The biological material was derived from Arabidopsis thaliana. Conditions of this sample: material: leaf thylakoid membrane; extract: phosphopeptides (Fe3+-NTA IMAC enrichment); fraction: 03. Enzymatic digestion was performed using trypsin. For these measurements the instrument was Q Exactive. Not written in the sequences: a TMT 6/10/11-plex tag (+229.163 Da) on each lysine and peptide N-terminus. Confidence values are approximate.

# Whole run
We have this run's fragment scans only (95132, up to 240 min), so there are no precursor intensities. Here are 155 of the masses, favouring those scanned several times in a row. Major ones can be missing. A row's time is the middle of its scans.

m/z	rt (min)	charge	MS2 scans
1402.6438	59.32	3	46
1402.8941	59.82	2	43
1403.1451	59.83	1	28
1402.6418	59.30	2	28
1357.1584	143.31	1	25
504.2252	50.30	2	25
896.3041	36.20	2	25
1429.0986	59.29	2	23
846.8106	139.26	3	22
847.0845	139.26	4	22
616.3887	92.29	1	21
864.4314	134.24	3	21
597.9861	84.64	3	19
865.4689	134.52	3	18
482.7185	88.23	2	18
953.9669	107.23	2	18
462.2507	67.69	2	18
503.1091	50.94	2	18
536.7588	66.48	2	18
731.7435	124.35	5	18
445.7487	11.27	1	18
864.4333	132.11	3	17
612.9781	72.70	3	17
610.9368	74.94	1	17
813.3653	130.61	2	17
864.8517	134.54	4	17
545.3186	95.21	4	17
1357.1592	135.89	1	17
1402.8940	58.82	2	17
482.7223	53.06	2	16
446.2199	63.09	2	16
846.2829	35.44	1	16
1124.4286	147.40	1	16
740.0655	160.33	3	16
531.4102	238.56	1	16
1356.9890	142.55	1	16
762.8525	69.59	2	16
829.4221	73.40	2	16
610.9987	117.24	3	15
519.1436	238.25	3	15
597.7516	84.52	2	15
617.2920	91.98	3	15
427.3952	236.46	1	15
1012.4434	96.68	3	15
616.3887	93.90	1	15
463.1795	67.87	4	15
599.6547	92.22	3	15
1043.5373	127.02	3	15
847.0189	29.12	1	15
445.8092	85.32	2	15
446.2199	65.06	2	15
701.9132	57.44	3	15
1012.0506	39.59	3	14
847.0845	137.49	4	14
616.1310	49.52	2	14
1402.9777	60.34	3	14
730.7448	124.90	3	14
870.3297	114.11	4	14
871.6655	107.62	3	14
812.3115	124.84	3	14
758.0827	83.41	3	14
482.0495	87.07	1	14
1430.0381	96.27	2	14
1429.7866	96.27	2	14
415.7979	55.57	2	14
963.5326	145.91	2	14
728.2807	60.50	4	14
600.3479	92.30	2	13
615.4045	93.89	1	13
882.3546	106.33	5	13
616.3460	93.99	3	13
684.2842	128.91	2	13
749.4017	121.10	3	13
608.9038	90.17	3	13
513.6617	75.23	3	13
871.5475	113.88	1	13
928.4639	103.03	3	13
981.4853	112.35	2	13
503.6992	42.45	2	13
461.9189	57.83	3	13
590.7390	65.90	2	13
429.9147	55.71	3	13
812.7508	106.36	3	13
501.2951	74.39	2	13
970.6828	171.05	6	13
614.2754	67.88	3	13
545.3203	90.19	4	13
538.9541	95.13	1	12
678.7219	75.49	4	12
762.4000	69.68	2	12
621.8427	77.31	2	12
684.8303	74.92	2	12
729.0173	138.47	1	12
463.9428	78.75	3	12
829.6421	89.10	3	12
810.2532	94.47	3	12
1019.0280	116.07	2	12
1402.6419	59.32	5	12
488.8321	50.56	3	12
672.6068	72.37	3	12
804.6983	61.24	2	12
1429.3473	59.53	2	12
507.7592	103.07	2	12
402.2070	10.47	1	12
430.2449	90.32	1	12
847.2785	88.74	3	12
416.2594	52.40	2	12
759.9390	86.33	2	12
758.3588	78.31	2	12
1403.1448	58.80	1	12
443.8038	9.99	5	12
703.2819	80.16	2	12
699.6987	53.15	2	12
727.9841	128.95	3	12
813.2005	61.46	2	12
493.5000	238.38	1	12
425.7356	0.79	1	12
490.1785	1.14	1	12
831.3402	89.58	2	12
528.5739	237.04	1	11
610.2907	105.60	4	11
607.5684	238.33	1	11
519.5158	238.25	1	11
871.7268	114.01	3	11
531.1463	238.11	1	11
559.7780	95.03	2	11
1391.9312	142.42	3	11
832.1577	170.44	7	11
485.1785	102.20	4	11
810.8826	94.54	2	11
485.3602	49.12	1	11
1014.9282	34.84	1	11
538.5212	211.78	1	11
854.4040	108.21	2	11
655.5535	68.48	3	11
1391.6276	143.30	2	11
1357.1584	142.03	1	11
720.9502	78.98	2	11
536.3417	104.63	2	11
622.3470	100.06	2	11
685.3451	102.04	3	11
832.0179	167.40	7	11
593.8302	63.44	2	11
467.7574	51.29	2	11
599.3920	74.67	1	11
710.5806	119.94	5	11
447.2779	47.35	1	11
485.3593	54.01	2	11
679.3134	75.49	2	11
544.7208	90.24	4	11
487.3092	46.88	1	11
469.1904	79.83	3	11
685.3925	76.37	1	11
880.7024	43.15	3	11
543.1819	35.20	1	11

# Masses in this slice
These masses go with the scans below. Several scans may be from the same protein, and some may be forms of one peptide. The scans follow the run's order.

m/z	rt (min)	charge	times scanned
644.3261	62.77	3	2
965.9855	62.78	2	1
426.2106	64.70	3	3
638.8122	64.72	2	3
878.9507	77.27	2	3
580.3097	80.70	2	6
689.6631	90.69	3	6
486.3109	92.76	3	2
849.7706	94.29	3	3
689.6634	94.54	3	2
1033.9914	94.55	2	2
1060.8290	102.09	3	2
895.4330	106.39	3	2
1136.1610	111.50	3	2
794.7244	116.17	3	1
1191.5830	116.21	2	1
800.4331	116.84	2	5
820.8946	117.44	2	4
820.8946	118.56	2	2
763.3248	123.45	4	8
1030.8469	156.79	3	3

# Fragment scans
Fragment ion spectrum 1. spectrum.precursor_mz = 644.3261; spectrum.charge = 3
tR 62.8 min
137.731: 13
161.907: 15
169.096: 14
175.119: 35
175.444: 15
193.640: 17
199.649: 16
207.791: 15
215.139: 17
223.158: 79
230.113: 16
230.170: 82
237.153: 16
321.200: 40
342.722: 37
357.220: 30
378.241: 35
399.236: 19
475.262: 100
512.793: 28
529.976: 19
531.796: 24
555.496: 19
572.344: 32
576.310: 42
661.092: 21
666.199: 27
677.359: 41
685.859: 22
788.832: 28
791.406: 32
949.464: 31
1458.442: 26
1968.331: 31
Peak identities:
  175.12 y1
  475.26 y4
  576.31 y5
  677.36 y6
  791.41 y7
  949.46 y9
  193.64 b1++
  237.15 b2++
  321.20 b4-H3PO4++
  230.11 int(ATG)
  230.17 cleaved tag
Call: RSVS(ph)AATGTNTTATQR
ID confidence: fairly confident, 90%
Alternative assignments: RS(ph)VSAATGTNTTATQR (doubtful, 5%)
Protein: SUN domain-containing protein 1 (SUN1, Q9FF75)

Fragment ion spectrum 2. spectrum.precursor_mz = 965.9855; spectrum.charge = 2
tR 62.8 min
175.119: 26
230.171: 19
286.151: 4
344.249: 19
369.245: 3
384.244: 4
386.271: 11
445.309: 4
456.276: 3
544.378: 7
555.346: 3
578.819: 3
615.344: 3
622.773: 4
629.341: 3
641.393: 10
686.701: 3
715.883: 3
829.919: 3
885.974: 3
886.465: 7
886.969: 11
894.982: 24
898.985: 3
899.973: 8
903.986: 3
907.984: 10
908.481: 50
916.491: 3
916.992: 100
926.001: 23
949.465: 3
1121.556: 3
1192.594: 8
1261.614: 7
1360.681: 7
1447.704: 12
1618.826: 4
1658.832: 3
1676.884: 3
Peak identities:
  175.12 y1
  949.47 y9
  1121.56 y11
  1192.59 y12
  386.27 b1
  286.15 y2-NH3
  1261.61 y13-H3PO4
  1360.68 y14-H3PO4
  1447.70 y15-H3PO4
  456.28 b2-NH3
  555.35 b3-NH3
  641.39 b4-H3PO4
  578.82 b10-H3PO4++
  629.34 b11-H3PO4++
  445.31 a2
  544.38 a3
  916.99 precursor-H3PO4++
  230.17 cleaved tag
Call: RSVS(ph)AATGTNTTATQR
ID confidence: confident, 99%
Alternative assignments: nothing close
Protein: SUN domain-containing protein 1 (SUN1, Q9FF75)

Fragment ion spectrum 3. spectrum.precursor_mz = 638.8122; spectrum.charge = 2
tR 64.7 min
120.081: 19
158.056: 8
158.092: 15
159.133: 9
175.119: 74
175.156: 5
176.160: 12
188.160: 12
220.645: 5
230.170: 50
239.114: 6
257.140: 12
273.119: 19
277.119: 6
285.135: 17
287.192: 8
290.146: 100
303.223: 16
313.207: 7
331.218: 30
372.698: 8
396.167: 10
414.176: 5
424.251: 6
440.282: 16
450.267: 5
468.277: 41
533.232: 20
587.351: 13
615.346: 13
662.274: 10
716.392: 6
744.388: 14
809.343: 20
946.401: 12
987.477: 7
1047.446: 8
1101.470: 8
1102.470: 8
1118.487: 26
Peak identities:
  175.12 y1
  290.15 y2
  533.23 y5
  662.27 y6
  809.34 y7
  946.40 y8
  331.22 b1
  468.28 b2
  615.35 b3
  744.39 b4
  372.70 b4++
  987.48 b7
  158.09 y1-NH3
  273.12 y2-NH3
  396.17 y7-H2O++
  450.27 b2-H2O
  303.22 a1
  440.28 a2
  587.35 a3
  716.39 a4
  257.14 int(HF-CO)
  277.12 int(FE)
  285.14 int(HF)
  414.18 int(HFE)
  120.08 immonium F
  230.17 cleaved tag
Call: THFEAGDDR
ID confidence: confident, 99%
Alternative assignments: nothing close
Protein: Photosystem I reaction center subunit V, chloroplastic (PSAG, Q9S7N7)

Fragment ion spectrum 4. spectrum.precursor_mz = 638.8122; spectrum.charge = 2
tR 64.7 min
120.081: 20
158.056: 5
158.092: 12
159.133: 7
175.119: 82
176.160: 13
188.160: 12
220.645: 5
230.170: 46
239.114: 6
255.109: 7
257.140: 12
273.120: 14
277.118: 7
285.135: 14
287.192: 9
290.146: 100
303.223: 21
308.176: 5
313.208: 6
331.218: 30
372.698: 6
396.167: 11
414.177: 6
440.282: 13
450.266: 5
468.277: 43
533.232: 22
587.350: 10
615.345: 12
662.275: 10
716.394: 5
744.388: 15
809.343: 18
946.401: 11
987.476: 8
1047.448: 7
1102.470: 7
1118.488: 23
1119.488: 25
Same precursor as scan 3 and at about the same time. Recurring here: that scan's b4++, b7, y1, y2, y5, y6, y7 and y8.
Peak identities:
  175.12 y1
  290.15 y2
  533.23 y5
  662.28 y6
  809.34 y7
  946.40 y8
  331.22 b1
  468.28 b2
  615.35 b3
  744.39 b4
  372.70 b4++
  987.48 b7
  158.09 y1-NH3
  273.12 y2-NH3
  396.17 y7-H2O++
  450.27 b2-H2O
  303.22 a1
  440.28 a2
  587.35 a3
  716.39 a4
  257.14 int(HF-CO)
  277.12 int(FE)
  285.14 int(HF)
  414.18 int(HFE)
  120.08 immonium F
  230.17 cleaved tag
Call: THFEAGDDR
ID confidence: confident, 99%
Alternative assignments: nothing close
Protein: Photosystem I reaction center subunit V, chloroplastic (PSAG, Q9S7N7)

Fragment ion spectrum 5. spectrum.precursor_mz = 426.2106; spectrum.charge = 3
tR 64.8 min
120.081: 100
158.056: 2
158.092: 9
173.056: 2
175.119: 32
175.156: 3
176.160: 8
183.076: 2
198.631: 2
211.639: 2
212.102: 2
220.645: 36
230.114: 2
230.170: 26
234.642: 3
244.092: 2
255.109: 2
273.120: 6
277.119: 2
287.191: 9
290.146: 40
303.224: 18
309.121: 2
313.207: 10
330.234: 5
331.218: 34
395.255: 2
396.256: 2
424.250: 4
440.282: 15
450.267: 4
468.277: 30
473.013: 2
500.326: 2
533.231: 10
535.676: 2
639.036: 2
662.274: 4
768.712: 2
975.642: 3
The same neutral mass as scan 3, in a different charge state and at about the same time. Shared peaks include that scan's b1, b2, y1, y2, y5 and y6.
Peak identities:
  175.12 y1
  290.15 y2
  533.23 y5
  662.27 y6
  331.22 b1
  468.28 b2
  234.64 b2++
  158.09 y1-NH3
  273.12 y2-NH3
  450.27 b2-H2O
  303.22 a1
  440.28 a2
  173.06 int(GD)
  244.09 int(AGD)
  277.12 int(FE)
  120.08 immonium F
  230.17 cleaved tag
Call: THFEAGDDR
ID confidence: confident, 99%
Alternative assignments: nothing close
Protein: Photosystem I reaction center subunit V, chloroplastic (PSAG, Q9S7N7)

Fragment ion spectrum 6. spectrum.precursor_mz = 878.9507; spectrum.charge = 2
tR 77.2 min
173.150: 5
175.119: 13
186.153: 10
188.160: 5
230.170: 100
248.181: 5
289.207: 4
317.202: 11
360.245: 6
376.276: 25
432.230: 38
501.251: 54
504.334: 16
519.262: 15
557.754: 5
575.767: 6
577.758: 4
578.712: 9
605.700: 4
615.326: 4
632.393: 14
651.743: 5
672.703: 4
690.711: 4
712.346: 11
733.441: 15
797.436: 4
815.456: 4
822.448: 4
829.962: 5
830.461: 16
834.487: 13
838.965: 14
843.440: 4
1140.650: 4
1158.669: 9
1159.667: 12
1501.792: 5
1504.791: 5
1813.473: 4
Peak identities:
  376.28 y1
  504.33 y2
  632.39 y3
  733.44 y4
  834.49 y5
  1158.67 y8
  317.20 b1
  432.23 b2
  1140.65 y8-H2O
  501.25 b3-H3PO4
  712.35 b5-H3PO4
  289.21 a1
  829.96 precursor-H3PO4++
  230.17 cleaved tag
  1159.67 y8 iso1
Call: SDS(ph)PNLTTQQK
ID confidence: fairly confident, 95%
Alternative assignments: nothing close
Protein: BEL1-like homeodomain protein 2 (BLH2, Q9SW80)

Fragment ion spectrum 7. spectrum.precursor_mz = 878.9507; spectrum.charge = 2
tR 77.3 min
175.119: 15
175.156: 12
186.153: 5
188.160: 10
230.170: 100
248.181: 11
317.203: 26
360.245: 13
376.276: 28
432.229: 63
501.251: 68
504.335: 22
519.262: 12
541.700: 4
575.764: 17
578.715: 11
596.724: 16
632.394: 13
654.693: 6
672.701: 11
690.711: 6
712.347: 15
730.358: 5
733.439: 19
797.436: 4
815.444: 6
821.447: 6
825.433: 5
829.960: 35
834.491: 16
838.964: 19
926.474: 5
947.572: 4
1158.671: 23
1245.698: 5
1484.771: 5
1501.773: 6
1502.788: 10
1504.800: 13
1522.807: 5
The same precursor as scan 6 and at about the same time. Shared peaks include scan 6's b1, b2, y1, y2, y3, y4, y5 and y8.
Peak identities:
  376.28 y1
  504.34 y2
  632.39 y3
  733.44 y4
  834.49 y5
  947.57 y6
  1158.67 y8
  317.20 b1
  432.23 b2
  501.25 b3-H3PO4
  712.35 b5-H3PO4
  825.43 b6-H3PO4
  926.47 b7-H3PO4
  829.96 precursor-H3PO4++
  230.17 cleaved tag
Call: SDS(ph)PNLTTQQK
ID confidence: confident, 99%
Alternative assignments: nothing close
Protein: BEL1-like homeodomain protein 2 (BLH2, Q9SW80)

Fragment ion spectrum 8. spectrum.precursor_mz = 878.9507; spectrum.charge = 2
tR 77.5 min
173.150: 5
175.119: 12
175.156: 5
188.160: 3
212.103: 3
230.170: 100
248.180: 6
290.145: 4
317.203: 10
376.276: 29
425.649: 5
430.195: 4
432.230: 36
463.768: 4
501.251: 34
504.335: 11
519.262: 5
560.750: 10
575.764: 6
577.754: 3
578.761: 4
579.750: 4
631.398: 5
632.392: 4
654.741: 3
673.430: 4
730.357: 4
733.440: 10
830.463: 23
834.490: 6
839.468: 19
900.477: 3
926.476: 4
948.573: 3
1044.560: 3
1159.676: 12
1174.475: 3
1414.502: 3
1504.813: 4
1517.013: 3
The same precursor as scan 6 and at about the same time. A modification may sit on another residue here, which would move the fragments between the two sites. The peaks in common include that scan's b1, b2, y1, y2, y3 and y4.
Peak identities:
  376.28 y1
  504.34 y2
  632.39 y3
  733.44 y4
  317.20 b1
  432.23 b2
  519.26 b3
  730.36 b5
  501.25 b3-H2O
  926.48 b7-H3PO4
  230.17 cleaved tag
Call: SDSPNLT(ph)TQQK
ID confidence: fairly confident, 85%
Alternative assignments: SDS(ph)PNLTTQQK (doubtful, 15%)
Protein: BEL1-like homeodomain protein 2 (BLH2, Q9SW80)

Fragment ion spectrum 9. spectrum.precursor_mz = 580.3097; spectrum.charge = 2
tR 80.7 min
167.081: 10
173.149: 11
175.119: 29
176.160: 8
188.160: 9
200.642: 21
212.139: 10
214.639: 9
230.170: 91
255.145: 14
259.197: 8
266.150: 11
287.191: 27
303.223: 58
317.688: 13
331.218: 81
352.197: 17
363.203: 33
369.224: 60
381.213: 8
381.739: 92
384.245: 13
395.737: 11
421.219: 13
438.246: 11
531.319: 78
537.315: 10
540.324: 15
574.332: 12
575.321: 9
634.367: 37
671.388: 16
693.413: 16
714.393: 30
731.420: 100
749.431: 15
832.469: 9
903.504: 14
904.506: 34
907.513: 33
Peak identities:
  175.12 y1
  369.22 y3
  331.22 b1
  255.15 y2-NH3
  352.20 y3-NH3
  438.25 y4-H3PO4
  537.32 y5-H3PO4
  634.37 y6-H3PO4
  317.69 y6-H3PO4++
  731.42 y7-H3PO4
  693.41 b5-H3PO4
  303.22 a1
  531.32 precursor-H3PO4++
  230.17 cleaved tag
Call: TPPVS(ph)PPR
ID confidence: confident, 99%
Alternative assignments: nothing close
Protein: Regulatory-associated protein of TOR 1 (RAPTOR1, Q93YQ1)

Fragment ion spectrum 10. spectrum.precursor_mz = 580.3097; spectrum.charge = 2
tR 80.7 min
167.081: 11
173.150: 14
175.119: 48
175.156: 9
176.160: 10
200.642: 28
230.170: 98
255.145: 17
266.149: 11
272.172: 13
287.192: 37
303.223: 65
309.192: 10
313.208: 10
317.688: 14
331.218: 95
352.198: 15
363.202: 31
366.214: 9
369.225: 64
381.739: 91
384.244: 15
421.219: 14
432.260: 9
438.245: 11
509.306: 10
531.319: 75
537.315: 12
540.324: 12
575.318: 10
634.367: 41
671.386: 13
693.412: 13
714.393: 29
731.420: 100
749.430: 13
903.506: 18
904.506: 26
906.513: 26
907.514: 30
Same precursor as scan 9 and at about the same time. The peaks in common include scan 9's b1, y1 and y3.
Peak identities:
  175.12 y1
  272.17 y2
  369.23 y3
  331.22 b1
  255.15 y2-NH3
  352.20 y3-NH3
  438.25 y4-H3PO4
  537.32 y5-H3PO4
  634.37 y6-H3PO4
  317.69 y6-H3PO4++
  731.42 y7-H3PO4
  366.21 y7-H3PO4++
  693.41 b5-H3PO4
  303.22 a1
  531.32 precursor-H3PO4++
  230.17 cleaved tag
Call: TPPVS(ph)PPR
ID confidence: confident, 99%
Alternative assignments: nothing close
Protein: Regulatory-associated protein of TOR 1 (RAPTOR1, Q93YQ1)

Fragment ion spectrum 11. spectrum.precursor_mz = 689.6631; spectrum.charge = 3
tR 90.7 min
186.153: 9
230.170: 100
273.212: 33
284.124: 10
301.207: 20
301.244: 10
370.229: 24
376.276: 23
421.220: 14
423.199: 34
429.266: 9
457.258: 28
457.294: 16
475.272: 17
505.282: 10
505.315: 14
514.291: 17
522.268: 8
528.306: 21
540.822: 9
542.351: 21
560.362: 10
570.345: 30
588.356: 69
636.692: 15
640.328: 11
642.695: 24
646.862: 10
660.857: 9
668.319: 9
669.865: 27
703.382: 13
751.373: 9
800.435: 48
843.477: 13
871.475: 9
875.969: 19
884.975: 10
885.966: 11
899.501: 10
Peak identities:
  457.29 b2
  843.48 b6
  301.24 a1
  230.17 cleaved tag
Call: VQIESGVM(ox)TAETGTY(ph)R
ID confidence: doubtful, 35%
Alternative assignments: VQIESGVM(ox)TAETGT(ph)YR (doubtful, 15%); other (tentative, 50%)
Protein: Serine/threonine-protein kinase STY8 (STY8, O22558), if the peptide is right

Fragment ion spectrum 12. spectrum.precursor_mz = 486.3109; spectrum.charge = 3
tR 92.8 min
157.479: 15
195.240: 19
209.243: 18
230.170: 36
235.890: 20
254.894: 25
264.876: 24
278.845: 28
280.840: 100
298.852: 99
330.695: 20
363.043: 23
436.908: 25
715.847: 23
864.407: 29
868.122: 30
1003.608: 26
Peak identities: no assignments
Call: no confident match

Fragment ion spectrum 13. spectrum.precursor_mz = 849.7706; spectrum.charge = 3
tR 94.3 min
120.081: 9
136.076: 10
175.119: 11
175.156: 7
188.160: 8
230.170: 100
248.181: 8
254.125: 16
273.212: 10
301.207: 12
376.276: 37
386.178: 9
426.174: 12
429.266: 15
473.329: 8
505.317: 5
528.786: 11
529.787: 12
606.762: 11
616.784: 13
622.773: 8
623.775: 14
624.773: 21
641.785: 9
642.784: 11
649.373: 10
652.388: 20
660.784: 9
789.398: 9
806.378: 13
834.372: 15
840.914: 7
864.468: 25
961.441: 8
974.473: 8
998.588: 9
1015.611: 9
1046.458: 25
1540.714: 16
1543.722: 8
Peak identities:
  376.28 y1
  649.37 y4
  1015.61 y7
  301.21 b1
  429.27 b2
  789.40 b6
  961.44 b8
  998.59 y7-NH3
  273.21 a1
  230.17 cleaved tag
Call: AQASSDGDEEEAIPLRSEGK
ID confidence: fairly confident, 85%
Alternative assignments: other (doubtful, 15%)
Protein: Plastidic glucose transporter 4 (At5g16150, Q56ZZ7)

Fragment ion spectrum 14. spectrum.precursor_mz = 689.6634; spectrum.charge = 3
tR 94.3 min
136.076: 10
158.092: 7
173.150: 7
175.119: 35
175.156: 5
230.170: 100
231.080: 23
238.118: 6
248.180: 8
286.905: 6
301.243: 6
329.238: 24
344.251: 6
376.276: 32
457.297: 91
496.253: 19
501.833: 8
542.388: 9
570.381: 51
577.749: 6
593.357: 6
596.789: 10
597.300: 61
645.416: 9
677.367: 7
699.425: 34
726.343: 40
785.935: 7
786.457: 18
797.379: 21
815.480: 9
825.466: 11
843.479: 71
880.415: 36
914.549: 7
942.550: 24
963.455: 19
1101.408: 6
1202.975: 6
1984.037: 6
Peak identities:
  175.12 y1
  496.25 y4
  597.30 y5
  726.34 y6
  797.38 y7
  329.24 b1
  457.30 b2
  570.38 b3
  699.43 b4
  786.46 b5
  843.48 b6
  942.55 b7
  158.09 y1-NH3
  880.42 y8-H3PO4
  825.47 b6-H2O
  301.24 a1
  542.39 a3
  815.48 a6
  914.55 a7
  136.08 immonium Y
  230.17 cleaved tag
Call: VQIESGVM(ox)T(ph)AETGTYR
ID confidence: confident, 99%
Alternative assignments: nothing close
Protein: Serine/threonine-protein kinase STY8 (STY8, O22558)

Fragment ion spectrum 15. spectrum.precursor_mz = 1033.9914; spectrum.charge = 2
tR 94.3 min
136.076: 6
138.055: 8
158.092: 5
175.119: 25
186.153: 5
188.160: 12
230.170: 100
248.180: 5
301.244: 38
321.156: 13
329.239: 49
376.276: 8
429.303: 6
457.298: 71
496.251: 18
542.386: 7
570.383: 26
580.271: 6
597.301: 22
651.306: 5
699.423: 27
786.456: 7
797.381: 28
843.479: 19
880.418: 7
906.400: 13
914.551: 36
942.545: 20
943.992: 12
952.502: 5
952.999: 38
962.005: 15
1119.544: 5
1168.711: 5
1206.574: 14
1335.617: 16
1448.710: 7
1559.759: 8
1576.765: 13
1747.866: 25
The same neutral mass as scan 14, at another charge and at about the same time. The peaks in common include that scan's b4, b5, b6, b7, y1, y4, y5 and y7.
Peak identities:
  175.12 y1
  496.25 y4
  597.30 y5
  797.38 y7
  329.24 b1
  457.30 b2
  570.38 b3
  699.42 b4
  786.46 b5
  843.48 b6
  942.55 b7
  158.09 y1-NH3
  321.16 y2-NH3
  580.27 y5-NH3
  880.42 y8-H3PO4
  301.24 a1
  429.30 a2
  542.39 a3
  914.55 a7
  136.08 immonium Y
  230.17 cleaved tag
Call: VQIESGVM(ox)T(ph)AETGTYR
ID confidence: confident, 99%
Alternative assignments: nothing close
Protein: Serine/threonine-protein kinase STY8 (STY8, O22558)

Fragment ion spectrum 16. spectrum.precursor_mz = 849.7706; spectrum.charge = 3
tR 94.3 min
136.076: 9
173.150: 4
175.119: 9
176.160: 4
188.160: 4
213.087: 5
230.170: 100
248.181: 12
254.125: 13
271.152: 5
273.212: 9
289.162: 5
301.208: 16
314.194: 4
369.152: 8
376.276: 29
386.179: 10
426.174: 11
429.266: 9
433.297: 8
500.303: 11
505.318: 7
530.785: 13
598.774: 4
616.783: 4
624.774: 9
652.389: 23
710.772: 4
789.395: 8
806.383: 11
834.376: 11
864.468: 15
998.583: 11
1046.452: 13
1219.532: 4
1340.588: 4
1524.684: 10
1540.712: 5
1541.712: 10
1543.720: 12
Same precursor as scan 13 and at about the same time. Recurring here: scan 13's b1, b2, b6 and y1.
Peak identities:
  376.28 y1
  433.30 y2
  301.21 b1
  429.27 b2
  500.30 b3
  789.40 b6
  1219.53 b10
  998.58 y7-NH3
  273.21 a1
  230.17 cleaved tag
Call: AQASSDGDEEEAIPLRSEGK
ID confidence: fairly confident, 90%
Alternative assignments: nothing close
Protein: Plastidic glucose transporter 4 (At5g16150, Q56ZZ7)

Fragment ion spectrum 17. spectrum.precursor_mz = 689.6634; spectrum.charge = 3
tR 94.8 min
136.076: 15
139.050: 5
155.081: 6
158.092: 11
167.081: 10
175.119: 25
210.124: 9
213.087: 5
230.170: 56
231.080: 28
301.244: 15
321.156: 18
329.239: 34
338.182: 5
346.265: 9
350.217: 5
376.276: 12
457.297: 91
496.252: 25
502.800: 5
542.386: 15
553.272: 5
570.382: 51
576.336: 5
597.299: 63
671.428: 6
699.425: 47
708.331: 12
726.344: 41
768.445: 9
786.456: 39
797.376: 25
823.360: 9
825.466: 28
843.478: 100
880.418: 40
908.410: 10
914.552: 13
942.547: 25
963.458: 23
Same precursor as scan 14. Recurring here: that scan's b5, b6, b7, y1, y4, y5, y6 and y7.
Peak identities:
  175.12 y1
  338.18 y2
  496.25 y4
  597.30 y5
  726.34 y6
  797.38 y7
  329.24 b1
  457.30 b2
  570.38 b3
  699.43 b4
  786.46 b5
  843.48 b6
  942.55 b7
  158.09 y1-NH3
  321.16 y2-NH3
  708.33 y6-H2O
  880.42 y8-H3PO4
  768.45 b5-H2O
  825.47 b6-H2O
  301.24 a1
  542.39 a3
  671.43 a4
  914.55 a7
  136.08 immonium Y
  230.17 cleaved tag
Call: VQIESGVM(ox)T(ph)AETGTYR
ID confidence: confident, 99%
Alternative assignments: nothing close
Protein: Serine/threonine-protein kinase STY8 (STY8, O22558)

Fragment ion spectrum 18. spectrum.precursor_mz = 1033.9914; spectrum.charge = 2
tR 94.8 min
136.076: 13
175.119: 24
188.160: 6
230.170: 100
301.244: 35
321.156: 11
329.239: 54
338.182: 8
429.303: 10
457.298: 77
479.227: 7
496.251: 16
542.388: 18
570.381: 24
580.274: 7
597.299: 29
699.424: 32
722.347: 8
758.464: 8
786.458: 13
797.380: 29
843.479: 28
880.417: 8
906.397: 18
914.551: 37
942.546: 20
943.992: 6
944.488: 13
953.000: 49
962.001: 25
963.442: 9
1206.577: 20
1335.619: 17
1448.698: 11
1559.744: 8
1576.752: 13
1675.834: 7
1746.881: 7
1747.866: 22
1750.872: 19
Same precursor as scan 15. The peaks in common include scan 15's b4, b5, b6, b7, y1, y4, y5 and y7.
Peak identities:
  175.12 y1
  338.18 y2
  496.25 y4
  597.30 y5
  797.38 y7
  329.24 b1
  457.30 b2
  570.38 b3
  699.42 b4
  786.46 b5
  843.48 b6
  942.55 b7
  321.16 y2-NH3
  479.23 y4-NH3
  580.27 y5-NH3
  880.42 y8-H3PO4
  301.24 a1
  429.30 a2
  542.39 a3
  758.46 a5
  914.55 a7
  136.08 immonium Y
  230.17 cleaved tag
Call: VQIESGVM(ox)T(ph)AETGTYR
ID confidence: confident, 99%
Alternative assignments: nothing close
Protein: Serine/threonine-protein kinase STY8 (STY8, O22558)

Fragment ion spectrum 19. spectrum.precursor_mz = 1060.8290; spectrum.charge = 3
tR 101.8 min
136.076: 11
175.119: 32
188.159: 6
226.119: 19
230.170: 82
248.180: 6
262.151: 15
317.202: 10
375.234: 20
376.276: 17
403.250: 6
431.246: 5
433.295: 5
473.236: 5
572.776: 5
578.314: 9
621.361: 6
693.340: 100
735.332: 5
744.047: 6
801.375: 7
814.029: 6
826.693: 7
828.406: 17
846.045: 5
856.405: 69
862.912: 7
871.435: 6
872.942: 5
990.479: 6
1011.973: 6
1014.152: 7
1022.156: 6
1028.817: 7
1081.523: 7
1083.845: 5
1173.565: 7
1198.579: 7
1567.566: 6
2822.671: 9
Peak identities:
  175.12 y1
  262.15 y2
  375.23 y3
  317.20 b1
  431.25 b2
  578.31 b3
  693.34 b4
  856.41 b5
  1081.52 b7
  473.24 y4-NH3
  403.25 a2
  828.41 a5
  226.12 int(PQ)
  136.08 immonium Y
  230.17 cleaved tag
Call: SNFDYPQS(ph)ESLANGGVGEAGGTSRDLSR
ID confidence: doubtful, 30%
Alternative assignments: SNFDYPQSES(ph)LANGGVGEAGGTSRDLSR (doubtful, 20%); SNFDYPQSESLANGGVGEAGGTS(ph)RDLSR (doubtful, 20%); SNFDYPQSESLANGGVGEAGGT(ph)SRDLSR (doubtful, 15%)
Protein: SUN domain-containing protein 1 (SUN1, Q9FF75)

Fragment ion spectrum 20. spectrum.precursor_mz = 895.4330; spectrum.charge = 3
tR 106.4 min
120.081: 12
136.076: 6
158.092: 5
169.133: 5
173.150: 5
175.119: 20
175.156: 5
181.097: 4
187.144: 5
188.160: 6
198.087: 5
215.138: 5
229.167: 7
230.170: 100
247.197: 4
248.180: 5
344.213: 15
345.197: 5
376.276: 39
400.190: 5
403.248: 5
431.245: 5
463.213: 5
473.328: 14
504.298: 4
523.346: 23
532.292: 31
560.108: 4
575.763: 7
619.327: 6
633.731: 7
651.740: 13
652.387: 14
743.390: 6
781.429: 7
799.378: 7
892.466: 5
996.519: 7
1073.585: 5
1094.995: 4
Peak identities:
  376.28 y1
  523.35 y2
  652.39 y3
  781.43 y4
  996.52 y6
  344.21 b1
  431.25 b2
  532.29 b3
  619.33 b4
  892.47 y5-NH3
  403.25 a2
  504.30 a3
  120.08 immonium F
  230.17 cleaved tag
Call: NSTSS(ph)ESGSQSITLSQEEFK
ID confidence: tentative, 40%
Alternative assignments: NSTSSES(ph)GSQSITLSQEEFK (doubtful, 20%); NSTSSESGS(ph)QSITLSQEEFK (doubtful, 10%); NSTSSESGSQS(ph)ITLSQEEFK (doubtful, 5%); other (doubtful, 25%)
Protein: WEB family protein At5g55860 (At5g55860, Q9LVQ4), if the peptide is right

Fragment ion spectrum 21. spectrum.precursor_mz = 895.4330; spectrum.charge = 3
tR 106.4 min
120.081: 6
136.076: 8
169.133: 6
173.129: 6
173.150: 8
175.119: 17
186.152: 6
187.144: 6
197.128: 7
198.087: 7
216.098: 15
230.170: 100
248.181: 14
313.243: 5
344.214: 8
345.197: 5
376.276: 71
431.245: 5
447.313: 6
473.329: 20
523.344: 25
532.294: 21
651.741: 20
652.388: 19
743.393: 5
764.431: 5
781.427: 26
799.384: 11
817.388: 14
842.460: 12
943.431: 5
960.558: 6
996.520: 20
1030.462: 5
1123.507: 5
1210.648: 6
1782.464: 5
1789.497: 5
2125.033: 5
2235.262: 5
Peak identities:
  376.28 y1
  523.34 y2
  652.39 y3
  781.43 y4
  996.52 y6
  1210.65 y8
  344.21 b1
  431.25 b2
  532.29 b3
  817.39 b6-H3PO4
  120.08 immonium F
  230.17 cleaved tag
Call: NSTS(ph)SESGSQSITLSQEEFK
ID confidence: tentative, 50%
Alternative assignments: NSTSS(ph)ESGSQSITLSQEEFK (doubtful, 35%); NSTSSES(ph)GSQSITLSQEEFK (doubtful, 5%)
Protein: WEB family protein At5g55860 (At5g55860, Q9LVQ4)

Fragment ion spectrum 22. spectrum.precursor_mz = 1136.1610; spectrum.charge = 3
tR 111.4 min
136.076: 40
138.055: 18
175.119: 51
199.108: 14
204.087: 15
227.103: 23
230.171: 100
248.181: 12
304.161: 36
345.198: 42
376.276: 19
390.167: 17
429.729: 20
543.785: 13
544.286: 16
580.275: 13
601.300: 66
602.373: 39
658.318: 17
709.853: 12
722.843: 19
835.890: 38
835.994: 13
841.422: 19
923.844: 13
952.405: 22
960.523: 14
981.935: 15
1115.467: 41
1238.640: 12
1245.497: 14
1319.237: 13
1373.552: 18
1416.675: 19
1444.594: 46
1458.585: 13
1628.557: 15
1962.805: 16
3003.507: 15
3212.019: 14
Peak identities:
  175.12 y1
  304.16 y2
  580.28 y4
  952.41 y8
  1115.47 y9
  1373.55 y11
  1444.59 y12
  1962.81 y16
  345.20 b1
  429.73 b5++
  543.79 b7++
  601.30 b8++
  658.32 b9++
  722.84 b10++
  835.89 b12++
  981.94 b14++
  1458.59 y24-NH3++
  841.42 b5-NH3
  199.11 int(EP-CO)
  227.10 int(EP)
  390.17 int(PEY)
  136.08 immonium Y
  230.17 cleaved tag
  544.29 b7++ iso1
Call: DERLDLDDNEPEYEAEEYGGEEFEER
ID confidence: confident, 99%
Alternative assignments: nothing close
Protein: At2g44720/F16B22.21 (At2g44710, Q8RWQ1)

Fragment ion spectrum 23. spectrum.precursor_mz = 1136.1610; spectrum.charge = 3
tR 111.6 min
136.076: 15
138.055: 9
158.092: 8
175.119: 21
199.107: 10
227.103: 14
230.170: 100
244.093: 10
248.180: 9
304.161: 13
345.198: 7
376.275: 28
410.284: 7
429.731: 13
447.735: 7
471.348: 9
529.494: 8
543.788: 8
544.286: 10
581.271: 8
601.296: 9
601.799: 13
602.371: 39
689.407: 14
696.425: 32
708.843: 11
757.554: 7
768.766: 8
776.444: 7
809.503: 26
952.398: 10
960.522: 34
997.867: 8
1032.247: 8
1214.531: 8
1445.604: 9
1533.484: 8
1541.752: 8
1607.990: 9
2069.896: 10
Same precursor as scan 22 and at about the same time. Recurring here: that scan's b1, b5++, b7++, b8++, y1, y2 and y8.
Peak identities:
  175.12 y1
  304.16 y2
  952.40 y8
  345.20 b1
  429.73 b5++
  543.79 b7++
  601.30 b8++
  1541.75 b11
  158.09 y1-NH3
  136.08 immonium Y
  230.17 cleaved tag
  544.29 b7++ iso1
  601.80 b8++ iso1
Call: DERLDLDDNEPEYEAEEYGGEEFEER
ID confidence: fairly confident, 90%
Alternative assignments: nothing close
Protein: At2g44720/F16B22.21 (At2g44710, Q8RWQ1)

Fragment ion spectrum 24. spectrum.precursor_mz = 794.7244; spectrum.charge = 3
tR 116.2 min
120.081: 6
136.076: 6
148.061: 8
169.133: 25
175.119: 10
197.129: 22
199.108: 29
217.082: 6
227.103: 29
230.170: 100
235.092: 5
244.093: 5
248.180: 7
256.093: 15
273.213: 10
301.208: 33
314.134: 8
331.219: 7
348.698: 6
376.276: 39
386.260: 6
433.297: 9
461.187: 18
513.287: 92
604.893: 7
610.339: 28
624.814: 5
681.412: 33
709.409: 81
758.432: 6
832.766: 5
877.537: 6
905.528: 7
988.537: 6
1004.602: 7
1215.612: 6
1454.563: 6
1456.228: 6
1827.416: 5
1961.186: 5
Peak identities:
  148.06 y1
  235.09 y2
  461.19 y4
  301.21 b1
  513.29 b3
  610.34 b4
  709.41 b5
  905.53 b7
  1004.60 b8
  217.08 y2-H2O
  273.21 a1
  681.41 a5
  877.54 a7
  169.13 int(PV-CO)
  197.13 int(PV)
  199.11 int(PE-CO)
  227.10 int(PE)
  244.09 int(DQ)
  314.13 int(SPE)
  230.17 cleaved tag
Call: APDPVPVVGTNLDQDSSPESE
ID confidence: fairly confident, 90%
Alternative assignments: nothing close
Protein: SUN domain-containing protein 1 (SUN1, Q9FF75)

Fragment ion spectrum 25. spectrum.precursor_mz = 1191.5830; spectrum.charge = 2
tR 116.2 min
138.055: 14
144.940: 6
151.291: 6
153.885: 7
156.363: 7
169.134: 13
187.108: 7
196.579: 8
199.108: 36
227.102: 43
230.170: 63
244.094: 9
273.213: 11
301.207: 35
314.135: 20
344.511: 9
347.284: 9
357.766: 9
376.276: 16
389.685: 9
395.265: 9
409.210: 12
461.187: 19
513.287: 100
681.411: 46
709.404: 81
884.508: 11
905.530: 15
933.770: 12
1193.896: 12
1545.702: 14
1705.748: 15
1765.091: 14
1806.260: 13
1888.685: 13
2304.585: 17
Same neutral mass as scan 24, at another charge and at about the same time. The peaks in common include scan 24's b1, b3, b5, b7 and y4.
Peak identities:
  461.19 y4
  301.21 b1
  513.29 b3
  709.40 b5
  905.53 b7
  273.21 a1
  681.41 a5
  314.14 int(SPE)
  395.27 int(VPVV)
  409.21 int(PDPV)
  230.17 cleaved tag
Call: APDPVPVVGTNLDQDSSPESE
ID confidence: fairly confident, 90%
Alternative assignments: nothing close
Protein: SUN domain-containing protein 1 (SUN1, Q9FF75)

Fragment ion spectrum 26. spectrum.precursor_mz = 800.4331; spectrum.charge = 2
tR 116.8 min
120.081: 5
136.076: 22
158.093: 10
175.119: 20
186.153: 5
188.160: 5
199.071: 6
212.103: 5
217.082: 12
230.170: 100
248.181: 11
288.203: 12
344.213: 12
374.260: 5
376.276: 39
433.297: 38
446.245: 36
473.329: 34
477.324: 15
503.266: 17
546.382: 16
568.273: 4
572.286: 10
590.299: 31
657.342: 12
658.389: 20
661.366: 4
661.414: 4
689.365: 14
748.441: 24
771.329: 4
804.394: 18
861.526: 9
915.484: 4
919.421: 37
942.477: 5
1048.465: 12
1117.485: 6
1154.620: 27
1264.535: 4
Peak identities:
  175.12 y1
  288.20 y2
  658.39 y6
  1154.62 y11
  446.25 b2
  657.34 b4
  942.48 b7
  158.09 y1-NH3
  568.27 int(PNVADA)
  230.17 cleaved tag
Call: TDPNVADAVAELR
ID confidence: fairly confident, 90%
Alternative assignments: nothing close
Protein: Photosystem II repair protein PSB27-H1, chloroplastic (PSB27-1, Q9LR64)
Probably mixed in: SGESVDDESENYLSDLGK (3+), giving y1 376.28, y2 433.30, b3 503.27, y3 546.38, b4 590.30, b5 689.37, y5 748.44, b6 804.39, y6 861.53, b7 919.42, b8 1048.47, b10 1264.54

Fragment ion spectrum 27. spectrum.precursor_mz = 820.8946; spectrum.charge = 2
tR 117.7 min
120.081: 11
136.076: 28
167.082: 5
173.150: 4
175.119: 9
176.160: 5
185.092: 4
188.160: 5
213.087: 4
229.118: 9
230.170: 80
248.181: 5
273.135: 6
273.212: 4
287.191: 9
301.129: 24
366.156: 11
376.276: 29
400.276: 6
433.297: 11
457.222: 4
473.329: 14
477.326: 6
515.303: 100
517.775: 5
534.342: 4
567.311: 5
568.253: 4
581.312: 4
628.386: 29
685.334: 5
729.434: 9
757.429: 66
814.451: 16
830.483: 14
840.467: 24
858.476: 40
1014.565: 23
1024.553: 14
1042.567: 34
Peak identities:
  287.19 b1
  400.28 b2
  515.30 b3
  628.39 b4
  757.43 b5
  858.48 b6
  685.33 y6-H3PO4
  840.47 b6-H2O
  1024.55 b8-H3PO4
  581.31 b9-H3PO4++
  729.43 a5
  830.48 a6
  229.12 int(LD)
  273.14 int(HY-CO)
  301.13 int(HY)
  136.08 immonium Y
  230.17 cleaved tag
Call: GLDIETPS(ph)HYTV
ID confidence: tentative, 50%
Alternative assignments: GLDIETPSHYT(ph)V (tentative, 45%)
Protein: ATPase 2, plasma membrane-type (AHA2, P19456)

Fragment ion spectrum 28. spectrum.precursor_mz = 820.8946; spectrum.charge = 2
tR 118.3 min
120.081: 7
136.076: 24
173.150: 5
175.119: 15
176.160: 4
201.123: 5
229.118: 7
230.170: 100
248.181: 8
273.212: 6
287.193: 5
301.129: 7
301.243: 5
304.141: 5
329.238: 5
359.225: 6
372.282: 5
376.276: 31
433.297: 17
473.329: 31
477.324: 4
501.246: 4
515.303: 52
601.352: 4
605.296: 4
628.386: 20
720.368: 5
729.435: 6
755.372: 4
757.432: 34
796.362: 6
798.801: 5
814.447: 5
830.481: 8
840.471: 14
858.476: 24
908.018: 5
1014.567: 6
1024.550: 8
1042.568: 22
Peak identities:
  287.19 b1
  515.30 b3
  628.39 b4
  757.43 b5
  858.48 b6
  1042.57 b8
  201.12 y2-H3PO4
  501.25 y4-H3PO4
  840.47 b6-H2O
  1024.55 b8-H2O
  372.28 a2
  729.44 a5
  830.48 a6
  1014.57 a8
  229.12 int(LD)
  301.13 int(HY)
  136.08 immonium Y
  230.17 cleaved tag
Call: GLDIETPSHYT(ph)V
ID confidence: fairly confident, 90%
Alternative assignments: GLDIETPSHY(ph)TV (doubtful, 5%)
Protein: ATPase 2, plasma membrane-type (AHA2, P19456)

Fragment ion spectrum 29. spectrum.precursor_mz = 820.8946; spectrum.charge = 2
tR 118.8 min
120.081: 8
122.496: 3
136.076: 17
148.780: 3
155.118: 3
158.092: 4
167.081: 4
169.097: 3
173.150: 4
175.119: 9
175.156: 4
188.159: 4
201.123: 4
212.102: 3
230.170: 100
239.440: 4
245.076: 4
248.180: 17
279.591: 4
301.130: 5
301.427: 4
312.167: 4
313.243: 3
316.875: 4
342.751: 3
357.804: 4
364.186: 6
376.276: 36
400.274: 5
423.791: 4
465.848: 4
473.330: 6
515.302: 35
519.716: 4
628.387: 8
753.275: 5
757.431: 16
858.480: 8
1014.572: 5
Same precursor as scan 28 and at about the same time. The peaks in common include that scan's b3, b4, b5 and b6.
Peak identities:
  400.27 b2
  515.30 b3
  628.39 b4
  757.43 b5
  858.48 b6
  201.12 y2-H3PO4
  364.19 y3-H3PO4
  136.08 immonium Y
  230.17 cleaved tag
Call: GLDIETPSHYT(ph)V
ID confidence: leaning, 65%
Alternative assignments: GLDIETPS(ph)HYTV (doubtful, 30%)
Protein: ATPase 2, plasma membrane-type (AHA2, P19456)

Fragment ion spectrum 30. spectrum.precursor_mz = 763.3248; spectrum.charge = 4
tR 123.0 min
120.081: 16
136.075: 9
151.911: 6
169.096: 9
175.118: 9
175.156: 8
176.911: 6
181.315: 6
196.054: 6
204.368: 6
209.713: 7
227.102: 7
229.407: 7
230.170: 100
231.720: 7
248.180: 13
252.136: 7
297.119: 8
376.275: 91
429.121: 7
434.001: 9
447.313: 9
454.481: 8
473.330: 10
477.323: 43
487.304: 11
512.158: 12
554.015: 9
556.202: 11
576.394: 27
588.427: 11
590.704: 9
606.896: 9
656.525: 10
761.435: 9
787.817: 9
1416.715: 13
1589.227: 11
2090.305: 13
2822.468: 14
Peak identities: no assignments
Call: no reliable match

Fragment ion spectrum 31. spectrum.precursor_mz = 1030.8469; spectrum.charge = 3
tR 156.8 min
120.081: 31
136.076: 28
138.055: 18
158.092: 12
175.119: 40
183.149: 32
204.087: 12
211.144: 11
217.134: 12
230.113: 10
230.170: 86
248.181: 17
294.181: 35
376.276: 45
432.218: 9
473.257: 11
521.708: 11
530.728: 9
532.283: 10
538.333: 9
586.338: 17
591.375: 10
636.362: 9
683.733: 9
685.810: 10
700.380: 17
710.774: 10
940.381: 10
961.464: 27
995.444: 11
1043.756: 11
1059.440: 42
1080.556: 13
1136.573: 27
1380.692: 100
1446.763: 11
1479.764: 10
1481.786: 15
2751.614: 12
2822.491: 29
Peak identities:
  175.12 y1
  532.28 y5
  1136.57 y11
  1380.69 y13
  1479.76 y14
  1059.44 b7
  158.09 y1-NH3
  473.26 b3-H3PO4
  586.34 b4-H3PO4
  700.38 b5-H3PO4
  961.46 b7-H3PO4
  995.44 b7-CH4SO
  183.15 int(PL-CO)
  211.14 int(PL)
  230.11 int(TQ)
  120.08 immonium F
  136.08 immonium Y
  230.17 cleaved tag
Call: SSS(ph)LNM(ox)NPLTQIVPFGPSSYLSAQAR
ID confidence: tentative, 40%
Alternative assignments: SS(ph)SLNM(ox)NPLTQIVPFGPSSYLSAQAR (doubtful, 30%); S(ph)SSLNM(ox)NPLTQIVPFGPSSYLSAQAR (doubtful, 20%)
Protein: Protein RETICULATA-RELATED 5, chloroplastic (RER5, Q9SIY5)

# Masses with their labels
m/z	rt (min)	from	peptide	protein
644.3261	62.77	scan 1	RSVS(ph)AATGTNTTATQR (site uncertain)	SUN1
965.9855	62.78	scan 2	RSVS(ph)AATGTNTTATQR	SUN1
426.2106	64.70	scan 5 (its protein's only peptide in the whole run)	THFEAGDDR	PSAG (rests on one peptide)
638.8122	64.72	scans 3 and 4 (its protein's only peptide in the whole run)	THFEAGDDR	PSAG (rests on one peptide)
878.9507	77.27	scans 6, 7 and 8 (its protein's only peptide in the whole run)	SDS(ph)PNLTTQQK	BLH2 (rests on one peptide)
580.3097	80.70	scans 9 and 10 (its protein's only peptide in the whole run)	TPPVS(ph)PPR	RAPTOR1 (rests on one peptide)
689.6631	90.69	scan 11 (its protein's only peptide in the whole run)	VQIESGVM(ox)TAETGTY(ph)R (only a guess)	STY8, if the peptide is right (rests on one peptide)
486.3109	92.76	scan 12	unlabelled	-
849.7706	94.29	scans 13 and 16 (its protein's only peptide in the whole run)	AQASSDGDEEEAIPLRSEGK	At5g16150 (rests on one peptide)
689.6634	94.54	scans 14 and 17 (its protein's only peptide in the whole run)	VQIESGVM(ox)T(ph)AETGTYR	STY8 (rests on one peptide)
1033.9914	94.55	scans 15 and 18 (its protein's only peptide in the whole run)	VQIESGVM(ox)T(ph)AETGTYR	STY8 (rests on one peptide)
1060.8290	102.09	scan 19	SNFDYPQS(ph)ESLANGGVGEAGGTSRDLSR (site uncertain)	SUN1
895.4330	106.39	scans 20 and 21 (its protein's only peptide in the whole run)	NSTS(ph)SESGSQSITLSQEEFK (site uncertain)	At5g55860 (rests on one peptide)
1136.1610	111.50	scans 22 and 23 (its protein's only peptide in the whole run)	DERLDLDDNEPEYEAEEYGGEEFEER	At2g44720/F16B22.21 (Q8RWQ1) (rests on one peptide)
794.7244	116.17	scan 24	APDPVPVVGTNLDQDSSPESE	SUN1
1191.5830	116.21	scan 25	APDPVPVVGTNLDQDSSPESE	SUN1
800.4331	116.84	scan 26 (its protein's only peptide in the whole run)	TDPNVADAVAELR	PSB27-1 (rests on one peptide)
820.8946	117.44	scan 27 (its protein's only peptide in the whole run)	GLDIETPS(ph)HYTV (site uncertain)	AHA2 (rests on one peptide)
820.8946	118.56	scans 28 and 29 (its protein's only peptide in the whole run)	GLDIETPSHYT(ph)V (site uncertain)	AHA2 (rests on one peptide)
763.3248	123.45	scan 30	unlabelled	-
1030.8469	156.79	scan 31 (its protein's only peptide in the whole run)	SSS(ph)LNM(ox)NPLTQIVPFGPSSYLSAQAR (site uncertain)	RER5 (rests on one peptide)

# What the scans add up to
- Scans 1, 2, 19, 24 and 25: 3 peptides of SUN domain-containing protein 1 (SUN1, Q9FF75). These scans cover residues 28-55, 74-89 and 451-471 of its 471 residues.